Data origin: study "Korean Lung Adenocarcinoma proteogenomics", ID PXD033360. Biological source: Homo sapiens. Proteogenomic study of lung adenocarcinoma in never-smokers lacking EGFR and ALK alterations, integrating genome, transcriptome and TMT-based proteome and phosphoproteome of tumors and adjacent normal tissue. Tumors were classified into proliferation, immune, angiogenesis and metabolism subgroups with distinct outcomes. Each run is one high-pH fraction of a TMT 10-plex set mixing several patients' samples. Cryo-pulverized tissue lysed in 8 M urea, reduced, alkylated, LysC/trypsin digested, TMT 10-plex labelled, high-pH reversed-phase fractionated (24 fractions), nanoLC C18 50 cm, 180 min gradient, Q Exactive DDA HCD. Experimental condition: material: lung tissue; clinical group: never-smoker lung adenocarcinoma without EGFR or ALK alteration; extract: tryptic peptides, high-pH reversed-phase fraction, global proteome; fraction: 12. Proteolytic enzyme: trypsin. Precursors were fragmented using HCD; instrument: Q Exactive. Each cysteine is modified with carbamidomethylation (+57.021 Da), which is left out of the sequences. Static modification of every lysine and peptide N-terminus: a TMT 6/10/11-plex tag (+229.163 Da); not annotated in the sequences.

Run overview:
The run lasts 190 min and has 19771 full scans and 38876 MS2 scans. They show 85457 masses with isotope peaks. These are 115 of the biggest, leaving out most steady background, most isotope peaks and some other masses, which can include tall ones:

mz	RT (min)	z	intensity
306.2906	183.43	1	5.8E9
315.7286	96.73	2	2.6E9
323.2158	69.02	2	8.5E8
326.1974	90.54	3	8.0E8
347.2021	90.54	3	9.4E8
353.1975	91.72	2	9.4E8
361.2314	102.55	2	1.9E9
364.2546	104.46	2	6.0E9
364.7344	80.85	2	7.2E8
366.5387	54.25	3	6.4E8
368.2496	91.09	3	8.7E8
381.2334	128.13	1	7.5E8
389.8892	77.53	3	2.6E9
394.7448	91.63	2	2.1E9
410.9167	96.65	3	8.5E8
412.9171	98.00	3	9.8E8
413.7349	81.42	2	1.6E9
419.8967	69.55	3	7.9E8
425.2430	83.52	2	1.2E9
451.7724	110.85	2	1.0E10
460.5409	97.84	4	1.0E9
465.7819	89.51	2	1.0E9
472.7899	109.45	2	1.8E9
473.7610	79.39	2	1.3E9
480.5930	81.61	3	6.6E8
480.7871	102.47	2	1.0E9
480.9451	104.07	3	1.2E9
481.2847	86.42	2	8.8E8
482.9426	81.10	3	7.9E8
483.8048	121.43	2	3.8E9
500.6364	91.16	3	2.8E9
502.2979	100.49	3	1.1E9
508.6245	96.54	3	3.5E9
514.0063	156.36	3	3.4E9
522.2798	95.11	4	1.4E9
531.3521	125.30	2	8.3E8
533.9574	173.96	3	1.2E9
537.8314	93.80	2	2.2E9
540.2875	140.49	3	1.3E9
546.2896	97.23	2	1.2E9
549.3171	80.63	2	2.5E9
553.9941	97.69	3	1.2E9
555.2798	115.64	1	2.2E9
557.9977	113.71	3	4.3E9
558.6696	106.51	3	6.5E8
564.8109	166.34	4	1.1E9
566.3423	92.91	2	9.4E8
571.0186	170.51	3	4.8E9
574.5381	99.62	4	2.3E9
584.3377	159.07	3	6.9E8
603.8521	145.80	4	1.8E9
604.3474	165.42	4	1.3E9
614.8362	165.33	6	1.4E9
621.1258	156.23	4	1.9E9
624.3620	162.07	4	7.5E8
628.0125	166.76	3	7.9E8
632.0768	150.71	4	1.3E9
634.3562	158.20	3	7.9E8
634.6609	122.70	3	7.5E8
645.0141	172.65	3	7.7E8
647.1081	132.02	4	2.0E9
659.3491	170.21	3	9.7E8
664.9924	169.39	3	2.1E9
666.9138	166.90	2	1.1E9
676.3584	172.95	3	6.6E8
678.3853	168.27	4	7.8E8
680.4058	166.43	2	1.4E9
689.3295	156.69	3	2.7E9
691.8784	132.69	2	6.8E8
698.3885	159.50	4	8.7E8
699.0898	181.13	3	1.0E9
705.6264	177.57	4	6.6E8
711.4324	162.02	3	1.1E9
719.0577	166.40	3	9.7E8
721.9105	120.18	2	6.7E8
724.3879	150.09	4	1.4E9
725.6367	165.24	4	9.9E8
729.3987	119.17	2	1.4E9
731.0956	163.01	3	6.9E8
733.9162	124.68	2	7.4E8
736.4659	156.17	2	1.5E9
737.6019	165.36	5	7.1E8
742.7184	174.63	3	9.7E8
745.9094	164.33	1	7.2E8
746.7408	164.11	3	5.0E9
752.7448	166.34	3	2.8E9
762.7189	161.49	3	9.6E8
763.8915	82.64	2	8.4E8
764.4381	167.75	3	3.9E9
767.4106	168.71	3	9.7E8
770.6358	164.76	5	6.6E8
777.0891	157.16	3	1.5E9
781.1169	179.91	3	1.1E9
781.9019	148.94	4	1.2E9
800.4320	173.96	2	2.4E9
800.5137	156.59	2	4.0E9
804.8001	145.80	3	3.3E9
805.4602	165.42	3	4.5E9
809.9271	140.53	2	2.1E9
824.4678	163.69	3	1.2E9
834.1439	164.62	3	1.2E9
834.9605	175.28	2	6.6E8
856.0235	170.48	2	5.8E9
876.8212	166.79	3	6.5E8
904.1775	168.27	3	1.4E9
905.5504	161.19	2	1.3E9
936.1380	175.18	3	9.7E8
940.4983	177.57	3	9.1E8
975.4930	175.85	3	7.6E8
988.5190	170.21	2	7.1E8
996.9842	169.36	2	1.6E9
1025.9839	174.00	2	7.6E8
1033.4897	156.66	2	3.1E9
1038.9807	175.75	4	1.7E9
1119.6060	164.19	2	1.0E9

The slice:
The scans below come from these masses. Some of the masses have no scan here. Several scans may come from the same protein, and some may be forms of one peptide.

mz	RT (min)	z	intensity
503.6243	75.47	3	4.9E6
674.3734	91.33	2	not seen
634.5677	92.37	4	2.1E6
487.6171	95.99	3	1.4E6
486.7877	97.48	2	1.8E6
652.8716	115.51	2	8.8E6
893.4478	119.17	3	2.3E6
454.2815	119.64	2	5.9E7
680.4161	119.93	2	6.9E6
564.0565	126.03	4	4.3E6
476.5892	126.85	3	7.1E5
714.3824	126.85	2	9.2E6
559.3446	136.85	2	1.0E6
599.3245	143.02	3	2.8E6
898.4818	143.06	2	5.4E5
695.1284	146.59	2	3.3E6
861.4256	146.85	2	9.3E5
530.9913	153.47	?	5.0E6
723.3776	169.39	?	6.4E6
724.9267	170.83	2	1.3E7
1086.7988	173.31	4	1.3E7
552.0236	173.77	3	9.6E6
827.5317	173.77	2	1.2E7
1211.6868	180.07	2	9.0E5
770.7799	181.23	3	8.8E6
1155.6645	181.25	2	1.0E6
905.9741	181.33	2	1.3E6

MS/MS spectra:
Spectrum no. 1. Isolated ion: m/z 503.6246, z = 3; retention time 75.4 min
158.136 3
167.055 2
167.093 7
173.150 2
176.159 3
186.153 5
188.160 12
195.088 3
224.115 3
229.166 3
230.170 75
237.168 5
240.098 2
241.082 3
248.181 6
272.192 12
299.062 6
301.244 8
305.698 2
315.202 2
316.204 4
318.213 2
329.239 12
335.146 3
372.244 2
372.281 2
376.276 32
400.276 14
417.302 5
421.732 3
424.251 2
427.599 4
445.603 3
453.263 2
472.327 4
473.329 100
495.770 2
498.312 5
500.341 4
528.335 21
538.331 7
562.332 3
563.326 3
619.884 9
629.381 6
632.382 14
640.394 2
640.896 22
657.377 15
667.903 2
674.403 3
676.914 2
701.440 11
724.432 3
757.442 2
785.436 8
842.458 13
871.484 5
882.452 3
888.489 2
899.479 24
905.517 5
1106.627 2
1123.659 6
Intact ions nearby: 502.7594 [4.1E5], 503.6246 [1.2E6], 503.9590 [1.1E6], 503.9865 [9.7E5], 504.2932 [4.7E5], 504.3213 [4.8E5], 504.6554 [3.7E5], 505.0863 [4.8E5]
Ions assigned:
y1: 376.276
y2: 473.329
y2^2: 237.168
y3^2: 305.698
y5: 724.432
b1: 329.239
b2: 400.276
b3: 528.335
b4: 657.377
b5: 785.436
b6: 842.458
b7: 899.479
b7-NH3: 882.452
a1: 301.244
a2: 372.281
a3: 500.341
a4: 629.381
a5: 757.442
a7: 871.484
internal-GH-CO: 167.093
internal-GH: 195.088
whole tag: 230.170
Proposed sequence: VAQEQGGHPK, confident
Protein: Myosin-14 (MYH14, Q7Z406)

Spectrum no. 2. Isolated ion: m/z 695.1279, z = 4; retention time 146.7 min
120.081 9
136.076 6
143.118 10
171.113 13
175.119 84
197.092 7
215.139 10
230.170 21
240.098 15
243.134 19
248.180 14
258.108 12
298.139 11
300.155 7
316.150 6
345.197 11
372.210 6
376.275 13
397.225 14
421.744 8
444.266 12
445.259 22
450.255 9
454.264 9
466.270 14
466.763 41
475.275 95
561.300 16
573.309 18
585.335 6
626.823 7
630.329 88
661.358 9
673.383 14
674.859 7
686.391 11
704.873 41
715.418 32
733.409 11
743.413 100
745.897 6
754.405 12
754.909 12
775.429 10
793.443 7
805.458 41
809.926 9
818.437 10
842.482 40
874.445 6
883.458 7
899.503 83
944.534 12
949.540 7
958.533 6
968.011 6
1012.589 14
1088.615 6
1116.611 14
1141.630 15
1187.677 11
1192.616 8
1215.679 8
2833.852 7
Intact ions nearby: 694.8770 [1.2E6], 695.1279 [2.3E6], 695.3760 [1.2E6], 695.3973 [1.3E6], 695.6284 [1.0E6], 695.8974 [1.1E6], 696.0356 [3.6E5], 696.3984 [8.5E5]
Ions assigned:
y1: 175.119
y9: 949.540
y9^2: 475.275
y11^2: 561.300
y13^2: 661.358
y14^2: 704.873
y15^2: 754.405
y16^2: 818.437
y19^2: 968.011
b1: 345.197
b2: 444.266
b3: 573.309
b4: 630.329
b5: 743.413
b6: 842.482
b7: 899.503
b8: 1012.589
b9: 1141.630
y9-NH3^2: 466.763
y15-NH3^2: 745.897
y16-NH3^2: 809.926
y17-NH3^2: 874.445
a5: 715.418
internal-GI-CO: 143.118
internal-GI: 171.113
internal-LE-CO: 215.139
internal-EQ-H2O: 240.098
internal-LE: 243.134
internal-EQ: 258.108
internal-EGI: 300.155
whole tag: 230.170
y15^2 M+1: 754.909
Proposed sequence: DVEGIVGLEQVSSLGDGPPGGRPRR isolated at M+1, confident
Protein: Myosin-14 (MYH14, Q7Z406)

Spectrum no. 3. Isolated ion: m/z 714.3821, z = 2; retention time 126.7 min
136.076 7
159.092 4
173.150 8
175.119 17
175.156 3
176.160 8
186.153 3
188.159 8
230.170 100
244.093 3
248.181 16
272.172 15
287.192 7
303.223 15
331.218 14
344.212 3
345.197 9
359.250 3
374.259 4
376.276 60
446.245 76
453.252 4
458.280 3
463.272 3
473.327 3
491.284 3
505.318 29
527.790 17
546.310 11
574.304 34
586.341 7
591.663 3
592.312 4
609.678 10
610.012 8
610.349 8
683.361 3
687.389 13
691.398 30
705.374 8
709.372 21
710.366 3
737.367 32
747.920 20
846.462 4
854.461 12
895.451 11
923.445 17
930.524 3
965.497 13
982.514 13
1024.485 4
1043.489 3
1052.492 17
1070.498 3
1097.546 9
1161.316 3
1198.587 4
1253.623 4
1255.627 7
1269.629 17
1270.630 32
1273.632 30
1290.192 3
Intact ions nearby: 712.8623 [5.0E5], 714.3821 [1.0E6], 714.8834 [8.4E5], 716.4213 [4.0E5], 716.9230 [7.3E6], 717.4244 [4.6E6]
Ions assigned:
y1: 376.276
y2: 505.318
y3: 691.398
y4: 854.461
y5: 982.514
y6: 1097.546
b1: 331.218
b2: 446.245
b3: 574.304
b4: 737.367
b5: 923.445
b6: 1052.492
y1-NH3: 359.250
y5-NH3: 965.497
a1: 303.223
a3: 546.310
a4: 709.372
a5: 895.451
precursor-H2O^2: 705.374
internal-DQ: 244.093
immonium Y: 136.076
immonium W: 159.092
whole tag: 230.170
Proposed sequence: TDQYWEK, confident
Protein: Cathepsin B (CTSB, P07858)

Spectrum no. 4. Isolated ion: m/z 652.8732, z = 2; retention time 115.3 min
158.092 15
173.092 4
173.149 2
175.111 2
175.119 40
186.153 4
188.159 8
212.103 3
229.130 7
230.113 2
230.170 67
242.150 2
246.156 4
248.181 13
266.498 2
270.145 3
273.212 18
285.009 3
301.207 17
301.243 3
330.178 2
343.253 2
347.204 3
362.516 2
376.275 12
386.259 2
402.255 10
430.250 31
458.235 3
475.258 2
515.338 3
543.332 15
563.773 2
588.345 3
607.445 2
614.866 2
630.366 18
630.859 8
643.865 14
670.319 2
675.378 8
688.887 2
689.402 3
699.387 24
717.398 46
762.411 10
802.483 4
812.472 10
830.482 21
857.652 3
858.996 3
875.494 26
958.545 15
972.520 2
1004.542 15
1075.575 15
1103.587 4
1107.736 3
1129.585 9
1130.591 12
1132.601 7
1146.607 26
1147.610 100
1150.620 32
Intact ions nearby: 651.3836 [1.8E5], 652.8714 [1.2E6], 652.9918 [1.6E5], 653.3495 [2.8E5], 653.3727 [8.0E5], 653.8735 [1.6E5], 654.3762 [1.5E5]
Ions assigned:
y1: 175.119
y2: 246.156
y3: 347.204
y4: 475.258
y5: 588.345
y6: 675.378
y7: 762.411
y8: 875.494
y9: 1004.542
b1: 301.207
b2: 430.250
b3: 543.332
b4: 630.366
b5: 717.398
b6: 830.482
b7: 958.545
y1-NH3: 158.092
y2-NH3: 229.130
y3-NH3: 330.178
y4-NH3: 458.235
b5-H2O: 699.387
b6-H2O: 812.472
a1: 273.212
a2: 402.255
a3: 515.338
a5: 689.402
a6: 802.483
precursor-H2O^2: 643.865
internal-TA: 173.092
internal-QT-H2O: 212.103
internal-QT: 230.113
internal-LQ: 242.150
whole tag: 230.170
Proposed sequence: AELSSLQTAR, confident
Protein: Myosin-14 (MYH14, Q7Z406)

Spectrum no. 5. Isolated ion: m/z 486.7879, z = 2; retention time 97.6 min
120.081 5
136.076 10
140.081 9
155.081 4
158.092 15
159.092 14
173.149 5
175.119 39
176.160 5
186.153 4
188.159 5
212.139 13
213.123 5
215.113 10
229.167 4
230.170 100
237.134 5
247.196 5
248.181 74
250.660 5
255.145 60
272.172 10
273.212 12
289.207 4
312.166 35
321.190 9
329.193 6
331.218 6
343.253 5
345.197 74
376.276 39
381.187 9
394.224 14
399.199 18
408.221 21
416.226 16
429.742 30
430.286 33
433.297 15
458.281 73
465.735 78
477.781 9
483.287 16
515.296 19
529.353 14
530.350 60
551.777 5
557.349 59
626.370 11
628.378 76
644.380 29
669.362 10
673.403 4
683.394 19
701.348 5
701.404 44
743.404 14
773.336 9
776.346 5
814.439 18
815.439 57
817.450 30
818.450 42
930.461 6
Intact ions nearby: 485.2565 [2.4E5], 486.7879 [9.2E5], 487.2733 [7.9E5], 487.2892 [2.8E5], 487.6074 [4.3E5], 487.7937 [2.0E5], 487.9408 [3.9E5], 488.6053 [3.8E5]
Ions assigned:
y1: 175.119
y2: 272.172
y3: 329.193
y4: 416.226
y5: 515.296
y6: 628.378
b1: 345.197
b2: 458.281
b3: 557.349
b4: 644.380
b5: 701.404
y1-NH3: 158.092
y2-NH3: 255.145
y3-NH3: 312.166
y4-NH3: 399.199
b4-H2O: 626.370
b5-H2O: 683.394
a2: 430.286
a3: 529.353
a5: 673.403
precursor-H2O^2: 477.781
internal-GP: 155.081
whole tag: 230.170
Proposed sequence: DIVSGPR, confident
Protein: Apoptosis-stimulating of p53 protein 2 (TP53BP2, Q13625)

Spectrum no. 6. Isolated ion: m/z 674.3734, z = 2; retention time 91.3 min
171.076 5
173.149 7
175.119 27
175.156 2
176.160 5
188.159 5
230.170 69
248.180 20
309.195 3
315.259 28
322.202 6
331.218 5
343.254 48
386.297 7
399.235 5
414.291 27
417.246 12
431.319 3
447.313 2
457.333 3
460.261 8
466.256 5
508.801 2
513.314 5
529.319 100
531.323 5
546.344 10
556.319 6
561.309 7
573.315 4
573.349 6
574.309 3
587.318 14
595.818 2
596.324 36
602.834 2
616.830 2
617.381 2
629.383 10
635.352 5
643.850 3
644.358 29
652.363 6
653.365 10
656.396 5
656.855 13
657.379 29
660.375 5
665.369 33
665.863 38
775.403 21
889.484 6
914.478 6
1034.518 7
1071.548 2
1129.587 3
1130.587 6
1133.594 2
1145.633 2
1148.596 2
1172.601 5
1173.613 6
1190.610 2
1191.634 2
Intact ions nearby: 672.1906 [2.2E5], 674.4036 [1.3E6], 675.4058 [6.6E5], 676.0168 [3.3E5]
Ions assigned:
y1: 175.119
y3: 417.246
y4: 573.349
b1: 331.218
b2: 460.261
b3: 561.309
b4: 660.375
b5: 775.403
b6^2: 466.256
b8^2: 587.318
y3-H2O: 399.235
y4-NH3: 556.319
b6-NH3: 914.478
precursor-H2O^2: 665.369
precursor-NH3^2: 665.863
whole tag: 230.170
Proposed sequence: TETVDRLER, confident
Protein: Myosin-14 (MYH14, Q7Z406)

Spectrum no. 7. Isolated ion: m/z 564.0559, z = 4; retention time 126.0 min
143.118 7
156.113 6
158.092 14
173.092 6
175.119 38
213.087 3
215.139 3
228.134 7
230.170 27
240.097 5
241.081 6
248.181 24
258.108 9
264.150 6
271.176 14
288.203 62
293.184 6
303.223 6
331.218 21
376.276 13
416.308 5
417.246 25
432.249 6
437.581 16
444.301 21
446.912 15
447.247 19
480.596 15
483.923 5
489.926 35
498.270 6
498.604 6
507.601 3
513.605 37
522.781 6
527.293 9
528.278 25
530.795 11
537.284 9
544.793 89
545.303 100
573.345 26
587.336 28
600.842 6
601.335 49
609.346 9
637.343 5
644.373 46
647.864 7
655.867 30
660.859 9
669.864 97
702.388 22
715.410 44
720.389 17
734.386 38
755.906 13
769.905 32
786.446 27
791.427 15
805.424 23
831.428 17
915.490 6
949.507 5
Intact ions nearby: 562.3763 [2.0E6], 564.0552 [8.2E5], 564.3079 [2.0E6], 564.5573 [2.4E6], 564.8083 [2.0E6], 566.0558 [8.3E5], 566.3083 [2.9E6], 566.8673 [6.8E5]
Ions assigned:
y1: 175.119
y2: 288.203
y3: 417.246
y4: 545.303
y5: 644.373
y6: 715.410
y7: 786.446
y8: 915.490
b1: 331.218
b2: 444.301
b3: 573.345
b4: 702.388
b5: 831.428
b7^2: 544.793
b8^2: 601.335
b9^2: 669.864
b9^3: 446.912
b10^2: 734.386
b10^3: 489.926
b11^2: 769.905
b11^3: 513.605
b12^2: 805.424
b12^3: 537.284
y1-NH3: 158.092
y2-NH3: 271.176
y4-H2O: 527.293
y4-NH3: 528.278
y4-H2O^2: 264.150
b9-H2O^2: 660.859
a1: 303.223
a2: 416.308
internal-VQ: 228.134
internal-QE-H2O: 240.097
internal-QE: 258.108
whole tag: 230.170
b9^3 M+1: 447.247
Proposed sequence: TLEEETRIHEAAVQELR, confident
Protein: Myosin-14 (MYH14, Q7Z406)

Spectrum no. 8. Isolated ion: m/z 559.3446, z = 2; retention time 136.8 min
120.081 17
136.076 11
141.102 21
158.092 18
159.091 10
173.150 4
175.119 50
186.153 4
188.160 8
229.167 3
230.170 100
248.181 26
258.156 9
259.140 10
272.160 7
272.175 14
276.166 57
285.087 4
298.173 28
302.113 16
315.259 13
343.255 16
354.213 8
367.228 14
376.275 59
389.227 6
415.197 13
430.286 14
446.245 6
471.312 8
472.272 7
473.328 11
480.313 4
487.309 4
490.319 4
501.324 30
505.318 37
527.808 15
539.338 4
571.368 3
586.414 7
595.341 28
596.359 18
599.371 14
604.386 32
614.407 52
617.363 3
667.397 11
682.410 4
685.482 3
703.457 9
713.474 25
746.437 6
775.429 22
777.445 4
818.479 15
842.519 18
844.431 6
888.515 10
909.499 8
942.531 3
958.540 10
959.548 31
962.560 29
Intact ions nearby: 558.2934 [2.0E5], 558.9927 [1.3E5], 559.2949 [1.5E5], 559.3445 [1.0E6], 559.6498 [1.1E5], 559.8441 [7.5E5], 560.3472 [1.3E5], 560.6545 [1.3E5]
Ions assigned:
y1: 175.119
y2: 276.166
y5: 617.363
y7: 775.429
b1: 343.255
b2: 430.286
b3: 501.324
b4: 614.407
b5: 713.474
b6: 842.519
y1-NH3: 158.092
y2-H2O: 258.156
y2-NH3: 259.140
a1: 315.259
a3: 473.328
a4: 586.414
a5: 685.482
internal-SAL: 272.160
whole tag: 230.170
Proposed sequence: LSALVETR, confident
Protein: Alpha-1-antichymotrypsin (SERPINA3, P01011)

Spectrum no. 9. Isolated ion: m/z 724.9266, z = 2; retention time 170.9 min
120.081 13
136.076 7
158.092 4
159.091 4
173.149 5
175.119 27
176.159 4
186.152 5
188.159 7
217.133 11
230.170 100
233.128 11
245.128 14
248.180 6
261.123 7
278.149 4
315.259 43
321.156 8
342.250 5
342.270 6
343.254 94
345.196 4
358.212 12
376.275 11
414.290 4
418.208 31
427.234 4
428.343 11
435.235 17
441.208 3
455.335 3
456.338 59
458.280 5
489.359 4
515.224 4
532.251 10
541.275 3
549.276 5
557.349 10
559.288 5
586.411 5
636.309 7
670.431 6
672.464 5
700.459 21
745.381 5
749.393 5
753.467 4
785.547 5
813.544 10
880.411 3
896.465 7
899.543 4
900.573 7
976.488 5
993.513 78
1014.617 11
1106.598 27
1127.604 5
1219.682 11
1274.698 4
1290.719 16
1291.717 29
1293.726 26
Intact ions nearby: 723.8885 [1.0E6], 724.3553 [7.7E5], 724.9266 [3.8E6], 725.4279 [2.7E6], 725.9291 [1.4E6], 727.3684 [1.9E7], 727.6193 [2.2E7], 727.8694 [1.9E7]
Ions assigned:
y1: 175.119
y3: 435.235
y4: 549.276
y5: 636.309
y6: 749.393
y7: 896.465
y8: 993.513
y9: 1106.598
b1: 343.254
b2: 456.338
b4: 700.459
b5: 813.544
b6: 900.573
b7: 1014.617
y1-NH3: 158.092
y2-NH3: 321.156
y3-NH3: 418.208
y4-NH3: 532.251
y8-NH3: 976.488
a1: 315.259
a2: 428.343
a4: 672.464
a5: 785.547
internal-PF-CO: 217.133
internal-PY-CO: 233.128
internal-PF: 245.128
internal-PY: 261.123
internal-LPF: 358.212
internal-PFLSN: 559.288
immonium F: 120.081
immonium Y: 136.076
whole tag: 230.170
Proposed sequence: LLPFLSNPYR, confident
Protein: Apoptosis-stimulating of p53 protein 2 (TP53BP2, Q13625)

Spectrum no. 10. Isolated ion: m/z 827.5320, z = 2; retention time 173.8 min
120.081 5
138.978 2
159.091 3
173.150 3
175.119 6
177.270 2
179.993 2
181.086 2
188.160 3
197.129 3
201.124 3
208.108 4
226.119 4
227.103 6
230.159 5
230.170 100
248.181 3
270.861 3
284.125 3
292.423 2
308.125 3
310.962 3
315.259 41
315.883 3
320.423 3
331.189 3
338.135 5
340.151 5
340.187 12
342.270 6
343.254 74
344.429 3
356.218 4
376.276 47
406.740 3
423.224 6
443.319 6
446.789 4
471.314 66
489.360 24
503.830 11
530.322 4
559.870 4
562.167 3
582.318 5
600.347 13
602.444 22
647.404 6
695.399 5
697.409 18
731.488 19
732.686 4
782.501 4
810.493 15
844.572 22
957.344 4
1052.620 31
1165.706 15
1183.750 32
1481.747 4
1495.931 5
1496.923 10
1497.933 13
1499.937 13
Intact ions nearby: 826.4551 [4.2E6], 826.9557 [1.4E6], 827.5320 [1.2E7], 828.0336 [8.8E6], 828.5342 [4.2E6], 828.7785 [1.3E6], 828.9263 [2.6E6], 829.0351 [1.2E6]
Ions assigned:
y1: 376.276
y2: 489.360
y3: 602.444
y4: 731.488
y5: 844.572
y8: 1183.750
b1: 343.254
b2: 471.314
b4: 697.409
b5: 810.493
b7: 1052.620
b8: 1165.706
y9-H2O^2: 647.404
a1: 315.259
a2: 443.319
a5: 782.501
internal-QP: 226.119
internal-PE: 227.103
internal-PEI: 340.187
internal-EIL: 356.218
internal-PEILE: 582.318
internal-PEILEL: 695.399
whole tag: 230.170
Proposed sequence: IQPEILELIK, confident
Protein: Engulfment and cell motility protein 1 (ELMO1, Q92556) (or a close relative)

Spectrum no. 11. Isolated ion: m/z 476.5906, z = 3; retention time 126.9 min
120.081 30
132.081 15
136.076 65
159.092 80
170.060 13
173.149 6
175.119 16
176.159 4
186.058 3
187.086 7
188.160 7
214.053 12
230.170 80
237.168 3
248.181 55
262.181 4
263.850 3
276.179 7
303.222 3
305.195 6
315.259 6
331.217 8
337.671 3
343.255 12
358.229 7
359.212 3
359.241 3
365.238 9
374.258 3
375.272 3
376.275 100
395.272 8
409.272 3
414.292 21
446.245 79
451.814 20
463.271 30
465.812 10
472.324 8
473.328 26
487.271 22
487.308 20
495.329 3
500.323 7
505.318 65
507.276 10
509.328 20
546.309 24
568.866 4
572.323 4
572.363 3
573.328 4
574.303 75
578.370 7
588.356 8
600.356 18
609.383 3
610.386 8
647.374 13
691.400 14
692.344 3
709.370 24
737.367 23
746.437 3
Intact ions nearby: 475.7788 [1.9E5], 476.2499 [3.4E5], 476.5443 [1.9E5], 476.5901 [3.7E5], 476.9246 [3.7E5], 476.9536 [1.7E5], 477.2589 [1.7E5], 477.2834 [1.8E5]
The same neutral mass as scan 3, in a different charge state and at about the same time. Shared peaks include that scan's b1, b2, b3, b4, y1, y2 and y3.
Ions assigned:
y1: 376.275
y2: 505.318
y3: 691.400
b1: 331.217
b2: 446.245
b3: 574.303
b4: 737.367
y2-H2O: 487.308
a1: 303.222
a3: 546.309
a4: 709.370
immonium Y: 136.076
immonium W: 159.092
whole tag: 230.170
Proposed sequence: TDQYWEK, probable
Protein: Cathepsin B (CTSB, P07858)

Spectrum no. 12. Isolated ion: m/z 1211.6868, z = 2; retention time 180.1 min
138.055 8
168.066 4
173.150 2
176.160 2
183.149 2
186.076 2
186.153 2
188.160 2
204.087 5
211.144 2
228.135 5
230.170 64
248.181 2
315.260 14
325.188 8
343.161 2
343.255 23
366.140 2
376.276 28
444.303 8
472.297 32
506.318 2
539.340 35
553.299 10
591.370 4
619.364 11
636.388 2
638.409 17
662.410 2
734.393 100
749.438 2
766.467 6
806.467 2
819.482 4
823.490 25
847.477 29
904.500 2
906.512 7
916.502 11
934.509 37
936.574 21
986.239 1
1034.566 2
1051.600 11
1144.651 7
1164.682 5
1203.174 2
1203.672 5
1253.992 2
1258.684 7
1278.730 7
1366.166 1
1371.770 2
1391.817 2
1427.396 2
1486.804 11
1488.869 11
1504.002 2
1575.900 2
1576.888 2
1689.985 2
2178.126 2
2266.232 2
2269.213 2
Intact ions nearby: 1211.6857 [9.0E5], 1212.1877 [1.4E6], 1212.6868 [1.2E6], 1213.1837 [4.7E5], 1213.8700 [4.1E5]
Ions assigned:
y1: 376.276
y2: 539.340
y3: 638.409
y4: 766.467
y5: 823.490
y6: 936.574
y7: 1051.600
y8: 1164.682
y9: 1278.730
y10: 1391.817
y11: 1488.869
y12: 1575.900
b1: 343.255
b2: 472.297
b3: 619.364
b4: 734.393
b5: 847.477
b6: 934.509
b8: 1144.651
b9: 1258.684
b10: 1371.770
b11: 1486.804
y4-NH3: 749.438
y5-NH3: 806.467
y7-NH3: 1034.566
b6-H2O: 916.502
a1: 315.260
a2: 444.303
a3: 591.370
a5: 819.482
a6: 906.512
precursor-NH3^2: 1203.174
internal-PL-CO: 183.149
internal-PL: 211.144
internal-LN: 228.135
internal-PLN: 325.188
internal-NLD: 343.161
internal-PLNLD: 553.299
whole tag: 230.170
precursor-NH3^2 M+1: 1203.672
Proposed sequence: LEFDLSPLNLDIGQVYK, confident
Protein: L-aminoadipate-semialdehyde dehydrogenase-phosphopantetheinyl transferase (AASDHPPT, Q9NRN7)

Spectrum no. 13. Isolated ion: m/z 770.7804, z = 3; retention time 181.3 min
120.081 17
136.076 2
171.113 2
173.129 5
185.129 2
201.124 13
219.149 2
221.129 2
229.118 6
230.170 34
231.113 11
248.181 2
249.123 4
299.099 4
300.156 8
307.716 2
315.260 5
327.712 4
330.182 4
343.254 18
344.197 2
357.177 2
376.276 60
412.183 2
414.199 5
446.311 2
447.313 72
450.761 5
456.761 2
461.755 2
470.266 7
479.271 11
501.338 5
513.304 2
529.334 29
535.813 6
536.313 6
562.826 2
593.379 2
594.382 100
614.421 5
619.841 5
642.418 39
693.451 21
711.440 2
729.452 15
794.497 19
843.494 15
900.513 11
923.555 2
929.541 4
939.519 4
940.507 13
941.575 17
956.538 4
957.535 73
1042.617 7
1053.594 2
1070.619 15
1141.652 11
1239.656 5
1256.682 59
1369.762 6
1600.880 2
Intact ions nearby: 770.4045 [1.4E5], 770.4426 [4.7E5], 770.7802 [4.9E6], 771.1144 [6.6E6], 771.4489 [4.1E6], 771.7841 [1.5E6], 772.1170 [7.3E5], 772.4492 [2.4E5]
Ions assigned:
y1: 376.276
y2: 447.313
y3: 594.382
y4: 693.451
y5: 794.497
b1: 343.254
b2: 529.334
b3: 642.418
b4: 729.452
b5: 843.494
b6: 900.513
b7: 957.535
b8: 1070.619
b9: 1141.652
b10: 1256.682
b11: 1369.762
y6-H2O: 923.555
b4-H2O: 711.440
b7-H2O: 939.519
b7-NH3: 940.507
b8-NH3: 1053.594
b10-NH3: 1239.656
a1: 315.260
a2: 501.338
a3: 614.421
a7: 929.541
a8: 1042.617
internal-GL: 171.113
internal-IS-CO: 173.129
internal-LA: 185.129
internal-IS: 201.124
internal-FT-CO: 221.129
internal-DI: 229.118
internal-FT-H2O: 231.113
internal-FT: 249.123
internal-LAD: 300.156
internal-GLAD: 357.177
immonium F: 120.081
whole tag: 230.170
Proposed sequence: LWISNGGLADIFTVFAK, confident
Protein: Very long-chain specific acyl-CoA dehydrogenase, mitochondrial (ACADVL, P49748)

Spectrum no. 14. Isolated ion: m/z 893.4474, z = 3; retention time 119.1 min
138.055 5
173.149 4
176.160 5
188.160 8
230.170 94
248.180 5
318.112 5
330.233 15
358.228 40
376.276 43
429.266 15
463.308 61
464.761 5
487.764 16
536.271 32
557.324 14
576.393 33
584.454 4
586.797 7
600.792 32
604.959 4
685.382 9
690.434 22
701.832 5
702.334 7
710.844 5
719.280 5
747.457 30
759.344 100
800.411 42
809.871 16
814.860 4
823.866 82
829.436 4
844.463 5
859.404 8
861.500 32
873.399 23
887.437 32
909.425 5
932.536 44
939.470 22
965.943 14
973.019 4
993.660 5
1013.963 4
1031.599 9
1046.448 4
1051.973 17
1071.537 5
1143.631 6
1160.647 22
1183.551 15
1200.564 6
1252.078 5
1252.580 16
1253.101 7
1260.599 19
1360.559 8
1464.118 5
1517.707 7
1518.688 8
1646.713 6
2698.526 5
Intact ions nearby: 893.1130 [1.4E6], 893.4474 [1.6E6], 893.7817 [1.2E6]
Ions assigned:
y1: 376.276
y2: 463.308
y3: 576.393
y4: 690.434
y5: 747.457
y6: 861.500
y7: 932.536
y8: 1031.599
y9: 1160.647
y15^2: 939.470
b1: 358.228
b2: 429.266
b3: 557.324
b4: 685.382
b5: 800.411
b7: 1071.537
b7^2: 536.271
b8^2: 600.792
b10^2: 701.832
b11^2: 759.344
b12: 1646.713
b12^2: 823.866
b13^2: 873.399
b15^2: 965.943
y6-NH3: 844.463
y9-NH3: 1143.631
b8-NH3: 1183.551
b12-H2O^2: 814.860
a1: 330.233
precursor-NH3^3: 887.437
internal-MAD: 318.112
whole tag: 230.170
b10^2 M+1: 702.334
Proposed sequence: QAQQDRDEMADEVANGNLSK isolated at M+1, confident
Protein: Myosin-14 (MYH14, Q7Z406)

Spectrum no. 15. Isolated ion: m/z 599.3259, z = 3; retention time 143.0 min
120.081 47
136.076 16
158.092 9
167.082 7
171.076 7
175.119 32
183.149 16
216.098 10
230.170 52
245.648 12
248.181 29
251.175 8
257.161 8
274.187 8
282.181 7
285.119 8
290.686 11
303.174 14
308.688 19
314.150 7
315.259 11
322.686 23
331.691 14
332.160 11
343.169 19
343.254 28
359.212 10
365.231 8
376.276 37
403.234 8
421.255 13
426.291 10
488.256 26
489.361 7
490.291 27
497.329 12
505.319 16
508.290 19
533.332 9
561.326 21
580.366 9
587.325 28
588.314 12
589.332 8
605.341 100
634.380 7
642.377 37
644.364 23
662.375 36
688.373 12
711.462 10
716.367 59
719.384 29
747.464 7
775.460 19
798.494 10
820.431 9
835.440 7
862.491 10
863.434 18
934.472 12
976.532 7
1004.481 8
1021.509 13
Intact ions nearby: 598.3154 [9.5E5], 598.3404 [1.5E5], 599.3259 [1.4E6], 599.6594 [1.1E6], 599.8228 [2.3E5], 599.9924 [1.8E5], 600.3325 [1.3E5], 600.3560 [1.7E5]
Ions assigned:
y1: 175.119
y2: 274.187
y3: 421.255
y4: 508.290
y5: 605.341
y5^2: 303.174
y6: 719.384
y7: 820.431
y8: 934.472
y9: 1021.509
b1: 343.254
b2: 490.291
b3: 561.326
b4: 662.375
b5: 775.460
b6: 862.491
b7: 976.532
y1-NH3: 158.092
y2-NH3: 257.161
y5-H2O: 587.325
y5-NH3: 588.314
y9-NH3: 1004.481
b2-CH4SO: 426.291
b3-CH4SO: 497.329
b4-H2O: 644.364
b5-CH4SO: 711.462
b6-CH4SO: 798.494
a1: 315.259
a3: 533.332
a4: 634.380
a5: 747.464
internal-NT: 216.098
internal-PSF-H2O: 314.150
internal-PSF: 332.160
immonium F: 120.081
whole tag: 230.170
Proposed sequence: LM[Oxidation]ATLSNTNPSFVR, confident
Protein: Myosin-14 (MYH14, Q7Z406)

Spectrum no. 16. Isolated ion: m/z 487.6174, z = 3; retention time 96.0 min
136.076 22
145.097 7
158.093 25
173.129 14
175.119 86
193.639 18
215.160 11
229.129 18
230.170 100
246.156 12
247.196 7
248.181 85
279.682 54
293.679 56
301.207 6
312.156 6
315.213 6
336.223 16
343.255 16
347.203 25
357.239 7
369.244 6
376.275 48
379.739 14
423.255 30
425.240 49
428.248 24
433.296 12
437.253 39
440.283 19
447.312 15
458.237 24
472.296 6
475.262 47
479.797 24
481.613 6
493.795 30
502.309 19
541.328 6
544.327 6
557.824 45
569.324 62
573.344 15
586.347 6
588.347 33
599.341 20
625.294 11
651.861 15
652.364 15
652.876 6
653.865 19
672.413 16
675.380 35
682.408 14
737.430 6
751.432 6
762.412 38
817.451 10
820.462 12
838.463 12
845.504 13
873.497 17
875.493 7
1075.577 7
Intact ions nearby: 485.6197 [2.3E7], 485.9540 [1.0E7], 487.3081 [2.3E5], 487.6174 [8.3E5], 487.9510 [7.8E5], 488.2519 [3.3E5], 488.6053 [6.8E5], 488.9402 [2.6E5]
Relative to scan 4, this peptide measures about 156.10 Da heavier. Recurring here: scan 4's y1, y2, y3, y4, y5, y6, y7 and y8. Moved by the same mass: scan 4's b2 to 586.347 (b3 here), b5 to 873.497 (b6 here).
Ions assigned:
y1: 175.119
y2: 246.156
y3: 347.203
y4: 475.262
y5: 588.347
y6: 675.380
y7: 762.412
y8: 875.493
y10: 1075.577
b1^2: 193.639
b3: 586.347
b3^2: 293.679
b6: 873.497
b6^2: 437.253
b7^2: 493.795
b8^2: 557.824
y1-NH3: 158.093
y2-NH3: 229.129
y4-NH3: 458.237
b2-NH3: 440.283
b3-NH3: 569.324
b4-NH3: 682.408
b6-H2O^2: 428.248
b9-H2O^2: 599.341
a6: 845.504
precursor-H2O^3: 481.613
whole tag: 230.170
Proposed sequence: RAELSSLQTAR, confident
Protein: Myosin-14 (MYH14, Q7Z406)

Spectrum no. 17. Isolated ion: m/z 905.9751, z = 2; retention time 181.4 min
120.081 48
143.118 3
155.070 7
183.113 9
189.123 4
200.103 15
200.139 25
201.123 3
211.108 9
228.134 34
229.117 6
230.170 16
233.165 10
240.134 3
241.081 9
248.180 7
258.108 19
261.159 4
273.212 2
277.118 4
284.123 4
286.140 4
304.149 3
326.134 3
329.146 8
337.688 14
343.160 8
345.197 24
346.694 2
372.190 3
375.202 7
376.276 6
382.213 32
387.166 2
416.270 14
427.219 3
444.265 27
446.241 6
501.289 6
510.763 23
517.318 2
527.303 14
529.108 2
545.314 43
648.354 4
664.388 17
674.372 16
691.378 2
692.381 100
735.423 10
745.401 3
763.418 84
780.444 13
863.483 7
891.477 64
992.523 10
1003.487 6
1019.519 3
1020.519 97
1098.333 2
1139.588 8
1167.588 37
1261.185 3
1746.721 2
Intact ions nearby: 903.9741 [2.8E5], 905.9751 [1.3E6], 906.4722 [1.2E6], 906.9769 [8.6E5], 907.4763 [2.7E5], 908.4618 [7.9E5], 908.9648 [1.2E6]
Ions assigned:
y2: 189.123
y3: 304.149
b1: 345.197
b2: 444.265
b3: 545.314
b4: 692.381
b5: 763.418
b6: 891.477
b7: 1020.519
b8: 1167.588
y3-H2O: 286.140
b3-H2O: 527.303
b4-H2O: 674.372
b5-H2O: 745.401
b7-NH3: 1003.487
a2: 416.270
a3: 517.318
a4: 664.388
a5: 735.423
a6: 863.483
a7: 992.523
a8: 1139.588
internal-VT-H2O: 183.113
internal-AQ: 200.103
internal-IN-CO: 200.139
internal-VT: 201.123
internal-IN: 228.134
internal-LD: 229.117
internal-FI-CO: 233.165
internal-QE: 258.108
internal-FI: 261.159
internal-EF: 277.118
internal-AQE: 329.146
internal-NLD: 343.160
internal-FIN: 375.202
immonium F: 120.081
whole tag: 230.170
Proposed sequence: DVTFAQEFINLDGI, confident
Protein: Engulfment and cell motility protein 1 (ELMO1, Q92556)

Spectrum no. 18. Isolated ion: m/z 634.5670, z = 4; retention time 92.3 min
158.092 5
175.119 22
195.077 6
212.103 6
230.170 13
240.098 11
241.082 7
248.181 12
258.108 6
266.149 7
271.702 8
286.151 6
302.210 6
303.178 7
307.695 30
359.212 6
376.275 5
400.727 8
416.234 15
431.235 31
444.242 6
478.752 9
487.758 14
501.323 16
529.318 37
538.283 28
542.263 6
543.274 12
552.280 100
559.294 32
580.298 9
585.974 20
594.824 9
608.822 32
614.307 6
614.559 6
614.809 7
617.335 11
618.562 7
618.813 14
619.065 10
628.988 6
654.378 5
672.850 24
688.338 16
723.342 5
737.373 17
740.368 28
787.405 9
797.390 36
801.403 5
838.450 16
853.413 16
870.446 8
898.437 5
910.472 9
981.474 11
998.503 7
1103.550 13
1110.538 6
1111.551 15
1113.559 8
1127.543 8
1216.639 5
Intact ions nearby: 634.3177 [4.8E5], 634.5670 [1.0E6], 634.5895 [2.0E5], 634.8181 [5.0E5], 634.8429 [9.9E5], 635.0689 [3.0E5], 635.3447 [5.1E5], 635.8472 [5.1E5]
Ions assigned:
y1: 175.119
y2: 303.178
y3: 431.235
y4: 559.294
y5: 688.338
y6: 787.405
b3^2: 307.695
b5^2: 400.727
b6^2: 444.242
b7^2: 487.758
b8: 1103.550
b8^2: 552.280
b9: 1216.639
b9^2: 608.822
b10^2: 672.850
b11^2: 737.373
b12^2: 801.403
y1-NH3: 158.092
y2-NH3: 286.151
y4-NH3: 542.263
y8-CH4SO: 998.503
y9-CH4SO: 1127.543
b4-NH3: 654.378
b6-NH3: 870.446
b7-H2O^2: 478.752
b8-H2O^2: 543.274
precursor-CH4SO^4: 618.562
internal-QE-H2O: 240.098
internal-QE: 258.108
whole tag: 230.170
precursor-CH4SO^4 M+1: 618.813
precursor-CH4SO^4 M+2: 619.065
Proposed sequence: RLDGESSELQEQM[Oxidation]VEQQQR, probable
Protein: Myosin-14 (MYH14, Q7Z406)
Another precursor seems to contribute: EGIPPDQQR [z=2] - b2 416.234, b3 529.318, y6 740.368, b6 838.450, y8 910.472

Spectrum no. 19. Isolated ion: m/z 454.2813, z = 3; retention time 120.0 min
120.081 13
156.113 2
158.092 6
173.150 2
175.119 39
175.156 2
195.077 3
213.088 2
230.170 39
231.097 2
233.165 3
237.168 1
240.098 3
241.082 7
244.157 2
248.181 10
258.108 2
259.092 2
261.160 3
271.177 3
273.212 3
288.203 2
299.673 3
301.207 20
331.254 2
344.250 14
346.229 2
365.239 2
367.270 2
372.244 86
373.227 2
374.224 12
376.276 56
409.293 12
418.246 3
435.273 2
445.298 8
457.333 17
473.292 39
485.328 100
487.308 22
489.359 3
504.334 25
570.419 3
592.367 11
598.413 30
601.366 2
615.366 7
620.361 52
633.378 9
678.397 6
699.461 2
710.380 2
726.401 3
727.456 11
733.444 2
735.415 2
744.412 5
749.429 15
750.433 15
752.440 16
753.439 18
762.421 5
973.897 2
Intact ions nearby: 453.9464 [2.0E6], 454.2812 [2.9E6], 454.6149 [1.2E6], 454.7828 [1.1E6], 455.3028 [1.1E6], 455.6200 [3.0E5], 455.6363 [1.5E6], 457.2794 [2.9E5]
Ions assigned:
y1: 376.276
y2: 504.334
y3: 633.378
y4: 762.421
b1: 301.207
b2: 372.244
b3: 485.328
b4: 598.413
b5: 727.456
y2-NH3: 487.308
y2-NH3^2: 244.157
y3-H2O: 615.366
y4-H2O: 744.412
a1: 273.212
a2: 344.250
a3: 457.333
a4: 570.419
a5: 699.461
internal-EE-CO: 231.097
internal-EQ-H2O: 240.098
internal-EE-H2O: 241.082
internal-EQ: 258.108
internal-EE: 259.092
whole tag: 230.170
Proposed sequence: AAIIEEQK isolated at M+1, confident
Protein: Coiled-coil domain-containing protein 91 (CCDC91, Q7Z6B0)

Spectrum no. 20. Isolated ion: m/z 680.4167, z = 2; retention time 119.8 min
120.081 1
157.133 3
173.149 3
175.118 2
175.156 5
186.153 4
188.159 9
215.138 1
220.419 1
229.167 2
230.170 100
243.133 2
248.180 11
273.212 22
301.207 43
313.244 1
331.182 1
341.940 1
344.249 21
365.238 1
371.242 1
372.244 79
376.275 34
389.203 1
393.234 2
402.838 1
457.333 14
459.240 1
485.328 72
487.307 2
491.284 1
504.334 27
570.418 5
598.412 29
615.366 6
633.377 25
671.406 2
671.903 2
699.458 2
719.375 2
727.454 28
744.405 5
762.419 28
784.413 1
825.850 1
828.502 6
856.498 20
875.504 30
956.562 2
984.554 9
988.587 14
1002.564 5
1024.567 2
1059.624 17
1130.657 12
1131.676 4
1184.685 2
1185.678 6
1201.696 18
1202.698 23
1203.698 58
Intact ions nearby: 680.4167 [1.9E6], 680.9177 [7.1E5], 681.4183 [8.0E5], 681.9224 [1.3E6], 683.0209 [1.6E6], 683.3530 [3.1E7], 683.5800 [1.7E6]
Ions assigned:
y1: 376.275
y2: 504.334
y3: 633.377
y4: 762.419
y5: 875.504
y6: 988.587
y7: 1059.624
b1: 301.207
b2: 372.244
b3: 485.328
b4: 598.412
b5: 727.454
b6: 856.498
b7: 984.554
y2-NH3: 487.307
y3-H2O: 615.366
y4-H2O: 744.405
a1: 273.212
a2: 344.249
a3: 457.333
a4: 570.418
a5: 699.458
a6: 828.502
a7: 956.562
precursor-H2O^2: 671.406
precursor-NH3^2: 671.903
internal-IE-CO: 215.138
internal-IE: 243.133
whole tag: 230.170
Proposed sequence: AAIIEEQK, confident
Protein: Coiled-coil domain-containing protein 91 (CCDC91, Q7Z6B0)

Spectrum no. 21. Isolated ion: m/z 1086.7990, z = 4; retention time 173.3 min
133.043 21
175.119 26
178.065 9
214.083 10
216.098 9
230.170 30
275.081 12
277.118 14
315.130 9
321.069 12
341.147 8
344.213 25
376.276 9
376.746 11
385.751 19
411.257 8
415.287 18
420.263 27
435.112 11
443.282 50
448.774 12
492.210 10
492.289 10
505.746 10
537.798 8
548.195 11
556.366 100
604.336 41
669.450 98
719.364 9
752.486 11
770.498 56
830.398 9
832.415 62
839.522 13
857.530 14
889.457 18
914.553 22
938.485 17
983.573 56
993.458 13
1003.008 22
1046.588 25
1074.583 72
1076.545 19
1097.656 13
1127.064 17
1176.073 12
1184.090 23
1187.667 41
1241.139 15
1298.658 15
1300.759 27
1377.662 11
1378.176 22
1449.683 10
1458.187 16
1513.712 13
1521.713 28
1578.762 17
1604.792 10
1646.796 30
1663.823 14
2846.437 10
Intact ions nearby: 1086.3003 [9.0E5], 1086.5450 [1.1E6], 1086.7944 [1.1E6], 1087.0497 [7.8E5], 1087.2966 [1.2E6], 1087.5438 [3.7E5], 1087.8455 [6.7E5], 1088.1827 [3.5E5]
Ions assigned:
y1: 175.119
y4: 604.336
y5: 719.364
y8^2: 505.746
y14: 1663.823
y14^2: 832.415
y16^2: 938.485
y17^2: 1003.008
y18^2: 1076.545
y19^2: 1127.064
y20^2: 1184.090
y23^2: 1377.662
y26^2: 1521.713
b1: 344.213
b2: 443.282
b3: 556.366
b4: 669.450
b5: 770.498
b6: 857.530
b7: 914.553
b8: 1074.583
b9: 1187.667
b10: 1300.759
y7-NH3: 830.398
y8-NH3: 993.458
y14-NH3: 1646.796
b5-H2O: 752.486
b6-H2O: 839.522
a2: 415.287
a8: 1046.588
internal-NT: 216.098
internal-CN: 275.081
internal-FE: 277.118
internal-CC: 321.069
internal-PEN: 341.147
internal-CCN: 435.112
internal-NTFE: 492.210
internal-CCNL: 548.195
immonium C(cam): 133.043
whole tag: 230.170
y23^2 M+1: 1378.176
Proposed sequence: NVILTSGCIIGACCNLNTFEVIPENTVIYGADCLRR isolated at M+2, probable
Protein: Dynactin subunit 6 (DCTN6, O00399)

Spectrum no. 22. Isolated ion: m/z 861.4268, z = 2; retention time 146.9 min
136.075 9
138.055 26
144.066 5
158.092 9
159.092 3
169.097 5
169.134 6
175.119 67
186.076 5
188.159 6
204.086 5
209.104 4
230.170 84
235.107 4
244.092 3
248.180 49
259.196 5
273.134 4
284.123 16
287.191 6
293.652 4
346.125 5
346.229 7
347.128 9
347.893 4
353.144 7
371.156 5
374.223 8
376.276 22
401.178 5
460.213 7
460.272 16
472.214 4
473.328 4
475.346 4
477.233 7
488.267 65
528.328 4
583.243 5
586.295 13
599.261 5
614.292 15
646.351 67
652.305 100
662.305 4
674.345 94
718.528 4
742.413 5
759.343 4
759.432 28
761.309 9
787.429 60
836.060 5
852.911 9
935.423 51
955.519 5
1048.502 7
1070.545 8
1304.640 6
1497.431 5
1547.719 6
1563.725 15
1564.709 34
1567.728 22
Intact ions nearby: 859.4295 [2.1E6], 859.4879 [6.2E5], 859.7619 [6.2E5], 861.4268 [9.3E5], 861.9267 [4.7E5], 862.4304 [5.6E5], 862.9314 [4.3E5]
Ions assigned:
y1: 175.119
y5: 652.305
y8: 935.423
y9: 1048.502
b1: 287.191
b2: 374.223
b3: 488.267
b4: 674.345
b5: 787.429
b7: 955.519
b8: 1070.545
b10: 1304.640
b12: 1547.719
y1-NH3: 158.092
y3-NH3: 401.178
a1: 259.196
a2: 346.229
a3: 460.272
a4: 646.351
a5: 759.432
precursor-NH3^2: 852.911
internal-PA: 169.097
internal-SF: 235.107
internal-QD: 244.092
internal-PAD: 284.123
internal-PADS: 371.156
immonium W: 159.092
whole tag: 230.170
Proposed sequence: GSNWIPADSFQDR, confident
Protein: Beta-mannosidase (MANBA, O00462)

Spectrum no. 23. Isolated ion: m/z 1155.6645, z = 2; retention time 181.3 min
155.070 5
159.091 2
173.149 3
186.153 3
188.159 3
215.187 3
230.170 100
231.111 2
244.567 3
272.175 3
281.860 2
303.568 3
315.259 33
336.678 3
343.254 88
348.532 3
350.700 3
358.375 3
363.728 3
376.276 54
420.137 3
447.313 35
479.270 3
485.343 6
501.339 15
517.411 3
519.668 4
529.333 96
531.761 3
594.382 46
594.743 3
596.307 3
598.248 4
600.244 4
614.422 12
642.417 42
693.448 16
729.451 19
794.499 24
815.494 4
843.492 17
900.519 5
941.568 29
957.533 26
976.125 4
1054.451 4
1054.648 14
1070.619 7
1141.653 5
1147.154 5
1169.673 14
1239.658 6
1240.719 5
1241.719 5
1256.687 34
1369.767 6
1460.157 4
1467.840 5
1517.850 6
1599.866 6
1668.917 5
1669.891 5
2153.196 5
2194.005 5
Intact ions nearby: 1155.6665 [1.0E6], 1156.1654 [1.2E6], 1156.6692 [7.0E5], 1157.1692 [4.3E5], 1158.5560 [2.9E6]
Same neutral mass as scan 13, at another charge and at about the same time. The peaks in common include scan 13's b9, b10, b11, y1, y2, y3, y4 and y5.
Ions assigned:
y1: 376.276
y2: 447.313
y3: 594.382
y4: 693.448
y5: 794.499
y6: 941.568
y7: 1054.648
y8: 1169.673
y9: 1240.719
y12: 1467.840
y14: 1668.917
b1: 343.254
b2: 529.333
b3: 642.417
b4: 729.451
b5: 843.492
b6: 900.519
b7: 957.533
b8: 1070.619
b9: 1141.653
b10: 1256.687
b11: 1369.767
b10-NH3: 1239.658
b13-H2O: 1599.866
a1: 315.259
a2: 501.339
a3: 614.422
a5: 815.494
precursor-NH3^2: 1147.154
immonium W: 159.091
whole tag: 230.170
y9 M+1: 1241.719
Proposed sequence: LWISNGGLADIFTVFAK, confident
Protein: Very long-chain specific acyl-CoA dehydrogenase, mitochondrial (ACADVL, P49748)

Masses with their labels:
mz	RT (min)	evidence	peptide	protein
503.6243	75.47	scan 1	VAQEQGGHPK	MYH14
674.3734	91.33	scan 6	TETVDRLER	MYH14
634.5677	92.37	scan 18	RLDGESSELQEQM[Oxidation]VEQQQR	MYH14
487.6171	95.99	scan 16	RAELSSLQTAR	MYH14
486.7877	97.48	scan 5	DIVSGPR	TP53BP2
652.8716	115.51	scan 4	AELSSLQTAR	MYH14
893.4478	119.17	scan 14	QAQQDRDEMADEVANGNLSK isolated at M+1	MYH14
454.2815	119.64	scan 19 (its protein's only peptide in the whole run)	AAIIEEQK isolated at M+1	CCDC91 (rests on one peptide)
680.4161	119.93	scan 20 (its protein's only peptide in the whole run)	AAIIEEQK	CCDC91 (rests on one peptide)
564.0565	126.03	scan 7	TLEEETRIHEAAVQELR	MYH14
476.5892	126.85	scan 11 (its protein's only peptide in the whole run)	TDQYWEK	CTSB (rests on one peptide)
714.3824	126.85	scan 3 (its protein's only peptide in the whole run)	TDQYWEK	CTSB (rests on one peptide)
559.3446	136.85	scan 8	LSALVETR	SERPINA3
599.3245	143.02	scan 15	LM[Oxidation]ATLSNTNPSFVR	MYH14
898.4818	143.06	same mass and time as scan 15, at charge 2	LM[Oxidation]ATLSNTNPSFVR	MYH14
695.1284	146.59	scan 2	DVEGIVGLEQVSSLGDGPPGGRPRR isolated at M+1	MYH14
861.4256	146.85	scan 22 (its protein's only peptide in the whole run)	GSNWIPADSFQDR	MANBA (rests on one peptide)
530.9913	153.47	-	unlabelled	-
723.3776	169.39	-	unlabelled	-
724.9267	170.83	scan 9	LLPFLSNPYR	TP53BP2
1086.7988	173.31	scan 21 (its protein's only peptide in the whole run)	NVILTSGCIIGACCNLNTFEVIPENTVIYGADCLRR isolated at M+2	DCTN6 (rests on one peptide)
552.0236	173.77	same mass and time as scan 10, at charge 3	IQPEILELIK	ELMO1 (or a close relative)
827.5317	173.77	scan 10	IQPEILELIK	ELMO1 (or a close relative)
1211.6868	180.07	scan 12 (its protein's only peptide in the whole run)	LEFDLSPLNLDIGQVYK	AASDHPPT (rests on one peptide)
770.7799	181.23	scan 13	LWISNGGLADIFTVFAK	ACADVL
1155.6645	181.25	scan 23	LWISNGGLADIFTVFAK	ACADVL
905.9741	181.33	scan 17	DVTFAQEFINLDGI	ELMO1

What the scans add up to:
- Scans 1, 2, 4, 6, 7, 14, 15, 16 and 18: 9 peptides of Myosin-14 (MYH14, Q7Z406). These scans cover residues 572-581, 640-664, 681-694, 1076-1094, 1199-1215, 1254-1264, 1429-1437 and 1722-1741 of its 1995 residues.
- Scans 5 and 9: 2 peptides of Apoptosis-stimulating of p53 protein 2 (TP53BP2, Q13625). These scans cover residues 89-95 and 702-711 of its 1128 residues.
- Scans 10 and 17: 2 peptides of Engulfment and cell motility protein 1 (ELMO1, Q92556). These scans cover residues 113-126 and 540-549 of its 727 residues. 1 of the peptides could also come from a close relative.